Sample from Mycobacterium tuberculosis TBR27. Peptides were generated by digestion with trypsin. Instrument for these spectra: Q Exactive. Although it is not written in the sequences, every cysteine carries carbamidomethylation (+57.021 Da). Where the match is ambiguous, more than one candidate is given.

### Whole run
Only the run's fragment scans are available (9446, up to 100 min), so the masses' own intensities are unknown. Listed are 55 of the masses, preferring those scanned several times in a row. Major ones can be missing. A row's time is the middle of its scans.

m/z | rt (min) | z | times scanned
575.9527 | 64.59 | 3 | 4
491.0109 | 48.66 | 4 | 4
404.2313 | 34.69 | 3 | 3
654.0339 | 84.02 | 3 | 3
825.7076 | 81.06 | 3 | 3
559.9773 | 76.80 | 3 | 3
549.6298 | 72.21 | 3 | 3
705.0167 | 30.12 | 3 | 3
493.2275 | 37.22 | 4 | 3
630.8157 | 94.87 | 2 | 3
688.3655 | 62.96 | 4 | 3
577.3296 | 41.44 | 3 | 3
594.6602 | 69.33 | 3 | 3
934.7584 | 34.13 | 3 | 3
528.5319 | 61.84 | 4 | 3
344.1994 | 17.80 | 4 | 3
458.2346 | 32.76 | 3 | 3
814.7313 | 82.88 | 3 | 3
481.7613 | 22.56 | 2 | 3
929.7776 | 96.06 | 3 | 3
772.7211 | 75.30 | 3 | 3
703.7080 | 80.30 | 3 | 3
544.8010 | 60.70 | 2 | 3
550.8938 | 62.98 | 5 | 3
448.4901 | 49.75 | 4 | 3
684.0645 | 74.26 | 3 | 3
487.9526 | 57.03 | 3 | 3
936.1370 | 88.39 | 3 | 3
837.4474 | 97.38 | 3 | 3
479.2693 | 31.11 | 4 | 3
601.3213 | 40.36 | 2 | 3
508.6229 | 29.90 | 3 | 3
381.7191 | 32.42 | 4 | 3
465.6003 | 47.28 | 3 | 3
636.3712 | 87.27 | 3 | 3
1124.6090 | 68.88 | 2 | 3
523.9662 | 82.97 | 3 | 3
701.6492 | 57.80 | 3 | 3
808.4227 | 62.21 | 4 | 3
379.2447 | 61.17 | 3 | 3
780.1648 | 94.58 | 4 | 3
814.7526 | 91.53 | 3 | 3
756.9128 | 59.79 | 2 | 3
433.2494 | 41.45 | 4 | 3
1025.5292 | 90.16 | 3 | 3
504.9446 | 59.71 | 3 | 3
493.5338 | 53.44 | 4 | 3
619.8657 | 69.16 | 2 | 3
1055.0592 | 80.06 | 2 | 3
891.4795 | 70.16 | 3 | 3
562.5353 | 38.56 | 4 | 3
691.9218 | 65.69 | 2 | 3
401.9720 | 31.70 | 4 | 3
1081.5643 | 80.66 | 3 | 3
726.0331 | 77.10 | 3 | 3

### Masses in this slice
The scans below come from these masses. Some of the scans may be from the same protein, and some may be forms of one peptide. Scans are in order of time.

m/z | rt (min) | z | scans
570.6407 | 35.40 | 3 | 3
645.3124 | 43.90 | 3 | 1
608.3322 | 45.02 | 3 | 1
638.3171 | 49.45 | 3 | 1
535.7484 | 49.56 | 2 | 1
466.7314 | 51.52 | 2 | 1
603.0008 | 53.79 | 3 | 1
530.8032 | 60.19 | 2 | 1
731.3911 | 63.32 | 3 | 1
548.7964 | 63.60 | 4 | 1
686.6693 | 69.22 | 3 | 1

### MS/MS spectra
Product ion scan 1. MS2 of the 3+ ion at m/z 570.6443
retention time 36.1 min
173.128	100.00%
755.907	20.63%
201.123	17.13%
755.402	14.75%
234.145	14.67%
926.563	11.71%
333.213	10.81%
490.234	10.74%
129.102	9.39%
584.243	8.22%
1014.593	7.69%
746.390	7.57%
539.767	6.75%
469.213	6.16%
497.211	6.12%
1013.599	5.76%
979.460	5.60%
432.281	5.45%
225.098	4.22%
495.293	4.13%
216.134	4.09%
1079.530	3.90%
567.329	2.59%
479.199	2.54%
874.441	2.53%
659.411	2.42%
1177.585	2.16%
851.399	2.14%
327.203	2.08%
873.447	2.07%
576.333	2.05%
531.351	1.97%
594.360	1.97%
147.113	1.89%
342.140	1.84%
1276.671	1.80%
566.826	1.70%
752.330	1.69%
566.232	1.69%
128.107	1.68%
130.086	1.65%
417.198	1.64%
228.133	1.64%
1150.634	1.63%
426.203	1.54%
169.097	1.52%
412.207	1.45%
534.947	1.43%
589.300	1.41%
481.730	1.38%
Leading candidate: SLSGGSAHSPAVQVVVSK
ID confidence: 99%
Source protein: DNA-binding protein (A4S10_00137, A0A045J1W8)
Interpreted peaks: y1 = 147.113; y2 = 234.145; y3 = 333.213; y4 = 432.281; y5 = 531.351; y6 = 659.411; y9 = 926.563; y10 = 1013.599; y16²⁺ = 755.402; b2 = 201.123; y1-H2O = 129.102; y1-NH3 = 130.086; y2-H2O = 216.134; y11-H2O²⁺ = 566.826; y16-H2O²⁺ = 746.390; a2 = 173.128; int(PA) = 169.097; int(HS) = 225.098; int(VQ) = 228.133; int(VQV) = 327.203; int(PAVQV) = 495.293; int(PAVQVV) = 594.360; y16²⁺ 13C = 755.907

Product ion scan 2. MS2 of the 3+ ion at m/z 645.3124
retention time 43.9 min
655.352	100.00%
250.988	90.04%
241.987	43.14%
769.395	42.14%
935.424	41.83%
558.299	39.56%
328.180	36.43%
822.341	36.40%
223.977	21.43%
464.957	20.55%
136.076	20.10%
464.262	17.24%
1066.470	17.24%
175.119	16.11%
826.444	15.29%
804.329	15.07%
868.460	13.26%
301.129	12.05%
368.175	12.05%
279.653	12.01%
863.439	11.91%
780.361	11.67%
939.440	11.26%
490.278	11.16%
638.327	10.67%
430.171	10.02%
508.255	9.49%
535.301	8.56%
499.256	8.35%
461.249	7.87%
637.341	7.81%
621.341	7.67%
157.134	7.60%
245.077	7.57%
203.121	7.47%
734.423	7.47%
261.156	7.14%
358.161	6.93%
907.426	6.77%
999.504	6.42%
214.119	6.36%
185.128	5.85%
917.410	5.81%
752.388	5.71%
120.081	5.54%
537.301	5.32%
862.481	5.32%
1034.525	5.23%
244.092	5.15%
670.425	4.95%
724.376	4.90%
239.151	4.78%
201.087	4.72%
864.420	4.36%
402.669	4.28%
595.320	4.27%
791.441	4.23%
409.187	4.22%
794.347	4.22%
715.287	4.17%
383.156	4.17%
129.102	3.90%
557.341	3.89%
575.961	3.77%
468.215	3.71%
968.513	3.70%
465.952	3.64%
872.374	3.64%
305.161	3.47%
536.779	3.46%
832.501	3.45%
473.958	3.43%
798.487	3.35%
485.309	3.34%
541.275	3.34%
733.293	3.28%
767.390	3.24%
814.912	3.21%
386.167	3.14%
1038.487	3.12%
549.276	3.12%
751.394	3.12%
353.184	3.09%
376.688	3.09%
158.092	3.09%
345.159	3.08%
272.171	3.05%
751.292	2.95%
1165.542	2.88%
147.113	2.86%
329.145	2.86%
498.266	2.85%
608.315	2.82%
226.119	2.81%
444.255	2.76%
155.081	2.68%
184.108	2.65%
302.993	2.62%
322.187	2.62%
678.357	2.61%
Leading candidate: YHEYGTAIMVNPPGTQR
ID confidence: 99%
Source protein: Acetoacetate decarboxylase (A4S10_03686, A0A045I4Q2)
Interpreted peaks: y1 = 175.119; y4 = 461.249; y5 = 558.299; y5²⁺ = 279.653; y6 = 655.352; y6²⁺ = 328.180; y7 = 769.395; y8 = 868.460; y9 = 999.504; b2 = 301.129; b3 = 430.171; b7 = 822.341; b8 = 935.424; b8²⁺ = 468.215; b9 = 1066.470; b10 = 1165.542; y1-NH3 = 158.092; y5-NH3 = 541.275; y6-H2O = 637.341; y6-NH3 = 638.327; y7-NH3²⁺ = 376.688; b6-H2O = 733.293; b7-H2O = 804.329; b7-H2O²⁺ = 402.669; b8-H2O = 917.410; a7 = 794.347; a8 = 907.426; int(PG) = 155.081; int(AI-CO) = 157.134; int(AI) = 185.128; int(VN) = 214.119; int(MVN) = 345.159; int(PPGT) = 353.184; imm Y = 136.076

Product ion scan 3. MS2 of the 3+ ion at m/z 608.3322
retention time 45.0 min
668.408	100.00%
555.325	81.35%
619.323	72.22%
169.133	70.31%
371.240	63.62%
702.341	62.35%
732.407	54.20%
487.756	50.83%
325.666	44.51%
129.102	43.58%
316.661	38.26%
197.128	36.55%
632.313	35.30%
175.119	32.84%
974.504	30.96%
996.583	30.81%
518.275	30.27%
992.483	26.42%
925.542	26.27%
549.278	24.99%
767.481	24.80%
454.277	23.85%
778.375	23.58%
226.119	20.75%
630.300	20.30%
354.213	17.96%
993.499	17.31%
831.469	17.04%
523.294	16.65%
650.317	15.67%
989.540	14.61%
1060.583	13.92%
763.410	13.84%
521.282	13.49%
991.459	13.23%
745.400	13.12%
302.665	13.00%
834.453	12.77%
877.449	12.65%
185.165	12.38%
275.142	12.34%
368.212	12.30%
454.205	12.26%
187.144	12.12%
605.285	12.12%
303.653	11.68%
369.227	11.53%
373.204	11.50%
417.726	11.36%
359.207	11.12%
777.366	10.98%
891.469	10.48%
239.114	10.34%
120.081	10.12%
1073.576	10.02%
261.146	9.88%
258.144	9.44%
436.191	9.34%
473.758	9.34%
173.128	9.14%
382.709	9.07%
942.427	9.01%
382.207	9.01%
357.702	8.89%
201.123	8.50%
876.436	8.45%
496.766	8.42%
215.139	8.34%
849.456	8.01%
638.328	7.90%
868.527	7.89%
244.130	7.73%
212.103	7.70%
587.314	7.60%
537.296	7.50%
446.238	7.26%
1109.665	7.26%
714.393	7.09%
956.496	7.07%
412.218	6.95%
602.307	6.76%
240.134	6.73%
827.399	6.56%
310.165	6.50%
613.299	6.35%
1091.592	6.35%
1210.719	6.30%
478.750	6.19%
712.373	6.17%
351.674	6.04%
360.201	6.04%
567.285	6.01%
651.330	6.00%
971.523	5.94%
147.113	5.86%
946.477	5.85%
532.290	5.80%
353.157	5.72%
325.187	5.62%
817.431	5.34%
Leading candidate: PVSQHTIAGTVLTM[+15.9949]PVR
ID confidence: 99%
Source protein: Acetoacetate decarboxylase (A4S10_03686, A0A045I4Q2)
Interpreted peaks: y1 = 175.119; y3 = 371.240; y4 = 518.275; y5 = 619.323; y5²⁺ = 310.165; y6 = 732.407; y7 = 831.469; y9 = 989.540; y10 = 1060.583; b2 = 197.128; b4 = 412.218; b5 = 549.278; b5²⁺ = 275.142; b6²⁺ = 325.666; b7 = 763.410; b7²⁺ = 382.207; b8 = 834.453; b8²⁺ = 417.726; b9 = 891.469; b9²⁺ = 446.238; b10²⁺ = 496.766; b11 = 1091.592; y3-NH3 = 354.213; y4-CH4SO = 454.277; y5-CH4SO = 555.325; y6-CH4SO = 668.408; y6-H2O = 714.393; y6-H2O²⁺ = 357.702; y7-CH4SO = 767.481; y8-CH4SO = 868.527; y9-CH4SO = 925.542; y10-CH4SO = 996.583; y11-CH4SO = 1109.665; y12-CH4SO = 1210.719; b6-H2O = 632.313; b6-H2O²⁺ = 316.661; b7-H2O = 745.400; b7-H2O²⁺ = 373.204; b10-H2O = 974.504; b10-H2O²⁺ = 487.756; b11-H2O = 1073.576; a2 = 169.133; a5 = 521.282; int(TV-CO) = 173.128; int(TI-CO) = 187.144; int(TV) = 201.123; int(TI) = 215.139; int(HT) = 239.114; int(GTV-H2O) = 240.134; int(GTV) = 258.144; int(SQH) = 353.157; int(SQHT) = 454.205

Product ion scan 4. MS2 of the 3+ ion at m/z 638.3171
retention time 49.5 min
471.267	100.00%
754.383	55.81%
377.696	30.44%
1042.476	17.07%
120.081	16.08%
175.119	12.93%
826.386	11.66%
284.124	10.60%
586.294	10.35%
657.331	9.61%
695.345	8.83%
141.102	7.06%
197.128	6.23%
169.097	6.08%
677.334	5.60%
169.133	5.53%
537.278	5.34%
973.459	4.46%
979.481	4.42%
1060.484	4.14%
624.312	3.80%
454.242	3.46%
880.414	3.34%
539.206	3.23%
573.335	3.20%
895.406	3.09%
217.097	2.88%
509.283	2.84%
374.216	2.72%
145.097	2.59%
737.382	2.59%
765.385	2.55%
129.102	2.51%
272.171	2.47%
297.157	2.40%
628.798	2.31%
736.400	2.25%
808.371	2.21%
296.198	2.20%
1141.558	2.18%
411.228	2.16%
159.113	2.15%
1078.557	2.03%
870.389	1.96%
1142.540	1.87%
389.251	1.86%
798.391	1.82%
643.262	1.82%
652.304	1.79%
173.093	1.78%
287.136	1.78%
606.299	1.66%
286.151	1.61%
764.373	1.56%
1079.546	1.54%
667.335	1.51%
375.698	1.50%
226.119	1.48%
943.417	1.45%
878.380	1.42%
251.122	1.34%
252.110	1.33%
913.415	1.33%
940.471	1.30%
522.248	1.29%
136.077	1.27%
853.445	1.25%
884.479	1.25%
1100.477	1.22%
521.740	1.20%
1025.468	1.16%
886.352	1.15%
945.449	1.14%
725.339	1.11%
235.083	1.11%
Leading candidate: TANLHSAMFSVPADPAQR
ID confidence: 99%
Source protein: Acetoacetate decarboxylase (A4S10_03686, A0A045I4Q2)
Interpreted peaks: y1 = 175.119; y3 = 374.216; y4 = 471.267; y5 = 586.294; y6 = 657.331; y7 = 754.383; y7²⁺ = 377.696; y8 = 853.445; y9 = 940.471; b2 = 173.093; b3 = 287.136; b5 = 537.278; b6 = 624.312; b7 = 695.345; b8 = 826.386; b9 = 973.459; b10 = 1060.484; b12²⁺ = 628.798; y2-NH3 = 286.151; y4-NH3 = 454.242; b6-H2O = 606.299; b7-H2O = 677.334; b8-H2O = 808.371; b10-H2O = 1042.476; b10-H2O²⁺ = 521.740; b11-H2O = 1141.558; b11-NH3 = 1142.540; a2 = 145.097; a5 = 509.283; a8 = 798.391; a9 = 945.449; int(PA-CO) = 141.102; int(PA) = 169.097; int(VP-CO) = 169.133; int(VP) = 197.128; int(PAD) = 284.124; int(PAQ) = 297.157; imm F = 120.081; b10-H2O²⁺ 13C = 522.248

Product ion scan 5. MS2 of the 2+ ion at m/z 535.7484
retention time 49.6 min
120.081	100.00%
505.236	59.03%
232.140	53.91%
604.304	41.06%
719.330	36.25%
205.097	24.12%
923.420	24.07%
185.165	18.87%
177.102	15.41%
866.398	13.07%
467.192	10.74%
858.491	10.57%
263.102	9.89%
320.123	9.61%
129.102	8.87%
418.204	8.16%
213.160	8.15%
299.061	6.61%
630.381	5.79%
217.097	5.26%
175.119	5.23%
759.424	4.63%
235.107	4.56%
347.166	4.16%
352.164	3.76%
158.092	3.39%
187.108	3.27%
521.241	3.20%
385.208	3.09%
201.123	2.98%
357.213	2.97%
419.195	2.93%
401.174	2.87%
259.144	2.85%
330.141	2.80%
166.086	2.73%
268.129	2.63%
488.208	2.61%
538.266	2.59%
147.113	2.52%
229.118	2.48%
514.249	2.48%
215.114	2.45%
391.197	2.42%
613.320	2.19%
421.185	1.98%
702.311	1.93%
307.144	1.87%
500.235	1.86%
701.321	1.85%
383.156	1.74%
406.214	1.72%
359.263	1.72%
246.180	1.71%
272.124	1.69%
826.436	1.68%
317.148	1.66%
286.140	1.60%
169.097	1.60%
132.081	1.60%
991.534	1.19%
Leading candidate: FGFDVSADGR
ID confidence: 99%
Source protein: Acetoacetate decarboxylase (A4S10_03686, A0A045I4Q2)
Interpreted peaks: y1 = 175.119; y2 = 232.140; y3 = 347.166; y4 = 418.204; y5 = 505.236; y6 = 604.304; y7 = 719.330; y8 = 866.398; y9 = 923.420; b2 = 205.097; b3 = 352.164; b4 = 467.192; y1-NH3 = 158.092; y2-NH3 = 215.114; y3-NH3 = 330.141; y4-NH3 = 401.174; y5-NH3 = 488.208; y7-H2O = 701.321; y7-NH3 = 702.311; a2 = 177.102; int(VS-H2O) = 169.097; int(VS) = 187.108; int(FD-CO) = 235.107; int(FD) = 263.102; int(GFD) = 320.123; int(GFDV) = 419.195; imm F = 120.081

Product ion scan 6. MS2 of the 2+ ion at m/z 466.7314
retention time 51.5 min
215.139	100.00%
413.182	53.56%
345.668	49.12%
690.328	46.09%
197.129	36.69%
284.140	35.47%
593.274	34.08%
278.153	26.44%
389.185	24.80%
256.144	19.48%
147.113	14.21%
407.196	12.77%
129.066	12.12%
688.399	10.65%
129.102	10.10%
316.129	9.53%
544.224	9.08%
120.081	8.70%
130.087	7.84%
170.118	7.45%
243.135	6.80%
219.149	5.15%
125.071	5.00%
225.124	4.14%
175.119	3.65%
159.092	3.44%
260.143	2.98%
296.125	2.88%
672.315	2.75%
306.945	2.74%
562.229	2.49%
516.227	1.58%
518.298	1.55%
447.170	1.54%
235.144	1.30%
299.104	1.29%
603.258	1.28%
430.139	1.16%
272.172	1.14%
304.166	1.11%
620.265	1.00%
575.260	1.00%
Leading candidate: EIPWEMK
ID confidence: 99%
Source protein: Acetoacetate decarboxylase (A4S10_03686, A0A045I4Q2)
Interpreted peaks: y1 = 147.113; y2 = 278.153; y3 = 407.196; y4 = 593.274; y5 = 690.328; y5²⁺ = 345.668; b2 = 243.135; y1-H2O = 129.102; y1-NH3 = 130.087; y2-H2O = 260.143; y3-H2O = 389.185; y4-H2O = 575.260; y5-H2O = 672.315; b2-H2O = 225.124; a2 = 215.139; int(PW-CO) = 256.144; int(PW) = 284.140; int(WE) = 316.129; int(PWE) = 413.182; int(WEM) = 447.170; int(PWEM) = 544.224; imm W = 159.092

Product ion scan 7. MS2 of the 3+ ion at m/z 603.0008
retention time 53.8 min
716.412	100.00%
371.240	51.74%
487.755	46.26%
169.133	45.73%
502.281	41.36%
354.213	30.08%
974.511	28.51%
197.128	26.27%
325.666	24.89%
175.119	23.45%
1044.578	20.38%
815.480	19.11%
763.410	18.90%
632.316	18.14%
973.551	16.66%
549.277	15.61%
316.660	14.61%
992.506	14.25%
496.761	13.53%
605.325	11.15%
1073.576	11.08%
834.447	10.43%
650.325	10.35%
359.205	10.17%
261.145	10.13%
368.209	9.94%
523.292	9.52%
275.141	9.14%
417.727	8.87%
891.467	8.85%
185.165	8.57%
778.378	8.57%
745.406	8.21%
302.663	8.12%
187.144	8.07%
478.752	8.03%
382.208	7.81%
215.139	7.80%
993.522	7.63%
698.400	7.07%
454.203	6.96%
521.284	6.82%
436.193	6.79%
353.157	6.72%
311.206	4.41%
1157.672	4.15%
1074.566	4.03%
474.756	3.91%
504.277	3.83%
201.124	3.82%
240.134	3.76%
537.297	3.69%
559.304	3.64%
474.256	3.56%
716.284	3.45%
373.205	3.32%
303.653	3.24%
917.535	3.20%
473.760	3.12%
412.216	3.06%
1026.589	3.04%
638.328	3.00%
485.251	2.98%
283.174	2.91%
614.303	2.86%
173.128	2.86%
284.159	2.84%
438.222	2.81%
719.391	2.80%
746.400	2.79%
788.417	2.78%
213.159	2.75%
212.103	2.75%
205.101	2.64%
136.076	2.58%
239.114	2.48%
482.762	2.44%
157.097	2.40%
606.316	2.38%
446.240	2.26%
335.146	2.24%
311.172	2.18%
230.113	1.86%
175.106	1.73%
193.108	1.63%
Relative to scan 3, this peptide measures about 15.99 Da lighter. Recurring here: that scan's b7²⁺, b8, b8²⁺, b9, b9²⁺, b10²⁺, y1 and y3. Moved by the same mass: that scan's y4 to 502.281, y6 to 716.412, y7 to 815.480, y9 to 973.551, y10 to 1044.578.
Leading candidate: PVSQHTIAGTVLTMPVR
ID confidence: 99%
Source protein: Acetoacetate decarboxylase (A4S10_03686, A0A045I4Q2)
Interpreted peaks: y1 = 175.119; y3 = 371.240; y4 = 502.281; y6 = 716.412; y7 = 815.480; y9 = 973.551; y10 = 1044.578; y11 = 1157.672; b2 = 197.128; b3 = 284.159; b4 = 412.216; b5 = 549.277; b5²⁺ = 275.141; b6 = 650.325; b6²⁺ = 325.666; b7 = 763.410; b7²⁺ = 382.208; b8 = 834.447; b8²⁺ = 417.727; b9 = 891.467; b9²⁺ = 446.240; b10 = 992.506; b10²⁺ = 496.761; y3-NH3 = 354.213; y4-NH3 = 485.251; b6-H2O = 632.316; b6-H2O²⁺ = 316.660; b7-H2O²⁺ = 373.205; b10-H2O = 974.511; b10-H2O²⁺ = 487.755; b11-H2O = 1073.576; b11-NH3 = 1074.566; a2 = 169.133; a5 = 521.284; int(TV-CO) = 173.128; int(VL-CO) = 185.165; int(TI-CO) = 187.144; int(TV) = 201.124; int(AGT-H2O) = 212.103; int(VL) = 213.159; int(TI) = 215.139; int(AGT) = 230.113; int(HT) = 239.114; int(SQH-H2O) = 335.146; int(SQH) = 353.157; int(SQHT) = 454.203; b10 13C = 993.522

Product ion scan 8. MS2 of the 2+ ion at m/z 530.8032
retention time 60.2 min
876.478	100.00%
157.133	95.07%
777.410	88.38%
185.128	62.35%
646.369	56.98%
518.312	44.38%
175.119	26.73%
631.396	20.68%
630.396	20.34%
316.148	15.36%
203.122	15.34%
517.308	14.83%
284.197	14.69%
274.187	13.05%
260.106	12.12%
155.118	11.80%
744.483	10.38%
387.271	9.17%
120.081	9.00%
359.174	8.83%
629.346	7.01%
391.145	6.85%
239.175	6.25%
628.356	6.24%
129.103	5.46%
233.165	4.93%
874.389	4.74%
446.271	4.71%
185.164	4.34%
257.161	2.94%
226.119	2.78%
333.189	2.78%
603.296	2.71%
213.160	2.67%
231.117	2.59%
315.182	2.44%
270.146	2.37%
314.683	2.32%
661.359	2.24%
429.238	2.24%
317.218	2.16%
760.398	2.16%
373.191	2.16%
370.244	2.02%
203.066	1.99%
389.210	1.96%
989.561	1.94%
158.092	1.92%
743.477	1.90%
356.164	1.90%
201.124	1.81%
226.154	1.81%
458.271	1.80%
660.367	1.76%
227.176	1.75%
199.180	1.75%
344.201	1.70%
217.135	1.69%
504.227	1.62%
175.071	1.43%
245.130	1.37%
Leading candidate: AIVMQMLVR
ID confidence: 99%
Source protein: Acetoacetate decarboxylase (A4S10_03686, A0A045I4Q2)
Interpreted peaks: y1 = 175.119; y2 = 274.187; y3 = 387.271; y4 = 518.312; y5 = 646.369; y6 = 777.410; y6²⁺ = 389.210; y7 = 876.478; y8 = 989.561; b2 = 185.128; b3 = 284.197; y1-NH3 = 158.092; y2-NH3 = 257.161; y3-NH3 = 370.244; y5-NH3 = 629.346; a2 = 157.133; int(IV-CO) = 185.164; int(VM-CO) = 203.122; int(IV) = 213.160; int(ML-CO) = 217.135; int(VM) = 231.117; int(ML) = 245.130; int(MQ) = 260.106; int(IVM) = 344.201; int(VMQ) = 359.174; int(QML) = 373.191; int(MQM) = 391.145; int(MQML) = 504.227

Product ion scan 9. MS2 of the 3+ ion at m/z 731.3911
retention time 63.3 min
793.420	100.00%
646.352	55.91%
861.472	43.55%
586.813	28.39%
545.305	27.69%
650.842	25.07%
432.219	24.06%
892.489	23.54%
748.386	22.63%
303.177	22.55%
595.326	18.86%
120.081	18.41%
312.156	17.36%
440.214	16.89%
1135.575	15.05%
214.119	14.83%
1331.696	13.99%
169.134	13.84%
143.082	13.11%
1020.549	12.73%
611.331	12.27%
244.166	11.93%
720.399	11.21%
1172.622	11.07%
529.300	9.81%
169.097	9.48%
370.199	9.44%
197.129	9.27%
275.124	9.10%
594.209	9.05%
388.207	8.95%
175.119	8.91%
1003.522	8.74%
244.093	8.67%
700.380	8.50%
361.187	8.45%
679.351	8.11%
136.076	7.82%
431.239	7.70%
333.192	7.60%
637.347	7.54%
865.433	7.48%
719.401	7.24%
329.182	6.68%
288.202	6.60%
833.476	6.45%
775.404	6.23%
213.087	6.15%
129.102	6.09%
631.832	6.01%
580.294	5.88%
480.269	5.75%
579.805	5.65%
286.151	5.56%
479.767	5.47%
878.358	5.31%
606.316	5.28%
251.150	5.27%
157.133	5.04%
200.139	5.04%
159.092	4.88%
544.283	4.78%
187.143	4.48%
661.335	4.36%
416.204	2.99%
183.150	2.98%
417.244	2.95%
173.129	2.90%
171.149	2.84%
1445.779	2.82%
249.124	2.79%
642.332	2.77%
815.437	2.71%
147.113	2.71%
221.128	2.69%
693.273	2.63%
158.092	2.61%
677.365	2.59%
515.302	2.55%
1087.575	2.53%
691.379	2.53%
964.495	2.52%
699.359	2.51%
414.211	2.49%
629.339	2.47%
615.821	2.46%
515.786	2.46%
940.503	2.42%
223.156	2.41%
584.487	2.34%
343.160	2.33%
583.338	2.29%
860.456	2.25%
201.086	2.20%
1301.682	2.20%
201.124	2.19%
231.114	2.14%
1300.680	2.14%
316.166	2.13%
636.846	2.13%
Leading candidate: AAAFIHHLPVDQVFTLEAGR
ID confidence: 99%
Source protein: Acetoacetate decarboxylase (A4S10_03686, A0A045I4Q2)
Interpreted peaks: y1 = 175.119; y3 = 303.177; y4 = 432.219; y5 = 545.305; y6 = 646.352; y7 = 793.420; y8 = 892.489; y9 = 1020.549; y10 = 1135.575; y12 = 1331.696; b2 = 143.082; b3 = 214.119; b4 = 361.187; b6 = 611.331; b7 = 748.386; b8 = 861.472; b8²⁺ = 431.239; b9²⁺ = 479.767; b10²⁺ = 529.300; b11 = 1172.622; b11²⁺ = 586.813; b12 = 1300.680; b12²⁺ = 650.842; b13²⁺ = 700.380; y1-NH3 = 158.092; y3-NH3 = 286.151; y4-H2O = 414.211; y7-H2O = 775.404; y7-H2O²⁺ = 388.207; y9-NH3 = 1003.522; b12-NH3²⁺ = 642.332; b13-H2O²⁺ = 691.379; b15-H2O²⁺ = 815.437; a4 = 333.192; a6 = 583.338; a7 = 720.399; a8 = 833.476; int(PV-CO) = 169.134; int(PV) = 197.129; int(EA) = 201.086; int(FT-CO) = 221.128; int(IH-CO) = 223.156; int(FT-H2O) = 231.114; int(DQ) = 244.093; int(FT) = 249.124; int(IH) = 251.150; int(HH) = 275.124; int(PVD) = 312.156; int(VDQ) = 343.160; int(PVDQ) = 440.214; imm F = 120.081; b9²⁺ 13C = 480.269; b12 13C = 1301.682

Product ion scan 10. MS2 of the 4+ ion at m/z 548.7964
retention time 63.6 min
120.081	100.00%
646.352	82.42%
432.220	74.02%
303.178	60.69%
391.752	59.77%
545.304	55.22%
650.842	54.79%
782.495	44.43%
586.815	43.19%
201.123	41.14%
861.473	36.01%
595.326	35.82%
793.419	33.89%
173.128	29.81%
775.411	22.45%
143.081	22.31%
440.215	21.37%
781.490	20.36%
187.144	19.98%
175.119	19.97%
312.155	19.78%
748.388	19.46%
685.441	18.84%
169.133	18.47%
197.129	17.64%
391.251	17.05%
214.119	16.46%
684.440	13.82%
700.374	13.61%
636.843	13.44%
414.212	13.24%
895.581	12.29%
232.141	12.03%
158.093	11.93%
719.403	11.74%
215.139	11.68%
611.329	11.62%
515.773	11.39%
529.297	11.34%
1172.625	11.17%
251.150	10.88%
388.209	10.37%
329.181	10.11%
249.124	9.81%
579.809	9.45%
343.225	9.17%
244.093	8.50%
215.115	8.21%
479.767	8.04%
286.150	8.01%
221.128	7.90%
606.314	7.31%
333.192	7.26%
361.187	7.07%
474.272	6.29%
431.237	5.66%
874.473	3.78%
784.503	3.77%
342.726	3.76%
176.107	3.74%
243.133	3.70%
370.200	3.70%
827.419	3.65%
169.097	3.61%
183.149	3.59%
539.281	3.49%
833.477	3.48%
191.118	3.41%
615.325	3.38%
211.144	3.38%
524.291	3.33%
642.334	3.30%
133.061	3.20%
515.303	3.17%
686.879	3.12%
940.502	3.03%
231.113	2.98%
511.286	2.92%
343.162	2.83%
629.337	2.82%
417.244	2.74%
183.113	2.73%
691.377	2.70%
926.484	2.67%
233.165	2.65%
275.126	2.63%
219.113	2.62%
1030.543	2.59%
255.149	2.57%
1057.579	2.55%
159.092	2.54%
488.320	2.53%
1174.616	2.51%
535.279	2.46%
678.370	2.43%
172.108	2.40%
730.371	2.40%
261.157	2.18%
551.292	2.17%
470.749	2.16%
The same neutral mass as scan 9, in a different charge state and at about the same time. The peaks in common include scan 9's b12²⁺, b13²⁺, y1, y3, y4, y5, y6 and y7.
Leading candidate: AAAFIHHLPVDQVFTLEAGR
ID confidence: 99%
Source protein: Acetoacetate decarboxylase (A4S10_03686, A0A045I4Q2)
Interpreted peaks: y1 = 175.119; y2 = 232.141; y3 = 303.178; y4 = 432.220; y5 = 545.304; y6 = 646.352; y7 = 793.419; b2 = 143.081; b3 = 214.119; b4 = 361.187; b5 = 474.272; b6 = 611.329; b7 = 748.388; b8 = 861.473; b8²⁺ = 431.237; b9²⁺ = 479.767; b10²⁺ = 529.297; b11 = 1172.625; b11²⁺ = 586.815; b12²⁺ = 650.842; b13²⁺ = 700.374; y1-NH3 = 158.093; y2-NH3 = 215.115; y3-NH3 = 286.150; y4-H2O = 414.212; y7-H2O = 775.411; y7-H2O²⁺ = 388.209; y8-H2O = 874.473; b7-H2O = 730.371; b12-NH3²⁺ = 642.334; b13-H2O²⁺ = 691.377; a4 = 333.192; a8 = 833.477; int(PV-CO) = 169.133; int(LP-CO) = 183.149; int(TL-CO) = 187.144; int(AF-CO) = 191.118; int(PV) = 197.129; int(LP) = 211.144; int(TL) = 215.139; int(AF) = 219.113; int(FT-CO) = 221.128; int(FT-H2O) = 231.113; int(FI-CO) = 233.165; int(LE) = 243.133; int(DQ) = 244.093; int(FT) = 249.124; int(IH) = 251.150; int(FI) = 261.157; int(HH) = 275.126; int(PVD) = 312.155; int(VDQ) = 343.162; int(PVDQ) = 440.215; int(FIHH) = 535.279; int(PVDQV) = 539.281; imm F = 120.081

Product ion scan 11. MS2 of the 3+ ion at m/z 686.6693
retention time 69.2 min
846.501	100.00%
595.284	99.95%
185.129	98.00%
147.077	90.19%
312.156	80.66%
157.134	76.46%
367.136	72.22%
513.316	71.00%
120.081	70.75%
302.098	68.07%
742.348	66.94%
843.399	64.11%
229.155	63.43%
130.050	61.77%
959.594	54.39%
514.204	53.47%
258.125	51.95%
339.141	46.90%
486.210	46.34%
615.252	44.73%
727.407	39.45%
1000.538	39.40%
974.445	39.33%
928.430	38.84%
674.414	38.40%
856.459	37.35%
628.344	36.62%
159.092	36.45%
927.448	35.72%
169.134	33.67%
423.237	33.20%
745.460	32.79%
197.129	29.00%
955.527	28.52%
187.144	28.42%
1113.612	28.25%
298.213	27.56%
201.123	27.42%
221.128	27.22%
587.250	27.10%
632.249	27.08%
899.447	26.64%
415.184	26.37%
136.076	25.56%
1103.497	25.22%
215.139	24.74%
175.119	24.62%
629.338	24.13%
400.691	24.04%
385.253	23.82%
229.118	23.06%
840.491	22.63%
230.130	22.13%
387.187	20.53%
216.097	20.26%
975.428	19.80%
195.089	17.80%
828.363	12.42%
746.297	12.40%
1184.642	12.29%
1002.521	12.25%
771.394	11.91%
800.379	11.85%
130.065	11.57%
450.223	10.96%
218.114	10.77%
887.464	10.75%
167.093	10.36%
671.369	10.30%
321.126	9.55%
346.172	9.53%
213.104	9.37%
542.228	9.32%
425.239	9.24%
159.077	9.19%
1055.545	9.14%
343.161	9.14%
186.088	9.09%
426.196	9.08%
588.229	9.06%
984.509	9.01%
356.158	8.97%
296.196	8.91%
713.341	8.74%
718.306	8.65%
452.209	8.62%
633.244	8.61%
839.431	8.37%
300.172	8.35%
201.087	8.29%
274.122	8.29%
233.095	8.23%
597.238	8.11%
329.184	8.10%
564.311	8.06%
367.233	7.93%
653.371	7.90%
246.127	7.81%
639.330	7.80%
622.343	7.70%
Leading candidate: ALLSQSAANVEMTFGDGHPI
ID confidence: 99%
Source protein: Acetoacetate decarboxylase (A4S10_03686, A0A045I4Q2)
Interpreted peaks: y2 = 229.155; y4 = 423.237; y6 = 595.284; y7 = 742.348; y8 = 843.399; y9 = 974.445; y10 = 1103.497; b2 = 185.129; b3 = 298.213; b4 = 385.253; b5 = 513.316; b7 = 671.369; b9 = 856.459; b10 = 955.527; y16-H2O²⁺ = 828.363; y18-H2O²⁺ = 928.430; b4-H2O = 367.233; b7-H2O = 653.371; b9-NH3 = 839.431; a2 = 157.134; int(LSQ) = 329.184; int(NVE) = 343.161; int(GDGH) = 367.136; imm F = 120.081
Likely also present: ADDLLTATLLTAR [z=2] - y1 = 175.119; b3 = 302.098; b4 = 415.184; y6 = 674.414; y7 = 745.460; y8 = 846.501; y9 = 959.594

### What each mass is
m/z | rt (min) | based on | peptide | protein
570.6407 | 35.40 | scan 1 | SLSGGSAHSPAVQVVVSK | DNA-binding protein (A0A045J1W8)
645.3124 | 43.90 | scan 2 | YHEYGTAIMVNPPGTQR | Acetoacetate decarboxylase (A0A045I4Q2)
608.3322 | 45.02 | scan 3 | PVSQHTIAGTVLTM[+15.9949]PVR | Acetoacetate decarboxylase (A0A045I4Q2)
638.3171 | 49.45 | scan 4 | TANLHSAMFSVPADPAQR | Acetoacetate decarboxylase (A0A045I4Q2)
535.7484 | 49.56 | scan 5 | FGFDVSADGR | Acetoacetate decarboxylase (A0A045I4Q2)
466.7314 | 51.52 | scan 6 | EIPWEMK | Acetoacetate decarboxylase (A0A045I4Q2)
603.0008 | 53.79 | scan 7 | PVSQHTIAGTVLTMPVR | Acetoacetate decarboxylase (A0A045I4Q2)
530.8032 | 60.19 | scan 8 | AIVMQMLVR | Acetoacetate decarboxylase (A0A045I4Q2)
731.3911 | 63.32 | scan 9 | AAAFIHHLPVDQVFTLEAGR | Acetoacetate decarboxylase (A0A045I4Q2)
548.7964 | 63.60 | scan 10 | AAAFIHHLPVDQVFTLEAGR | Acetoacetate decarboxylase (A0A045I4Q2)
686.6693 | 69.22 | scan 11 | ALLSQSAANVEMTFGDGHPI | Acetoacetate decarboxylase (A0A045I4Q2)

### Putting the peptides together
- Scans 2, 3, 4, 5, 6, 7, 8, 9, 10 and 11: 8 peptides of Acetoacetate decarboxylase (A4S10_03686, A0A045I4Q2). These scans cover residues 2-18, 21-38, 55-63, 72-88, 97-116, 136-145, 178-184 and 217-236 of its 236 residues.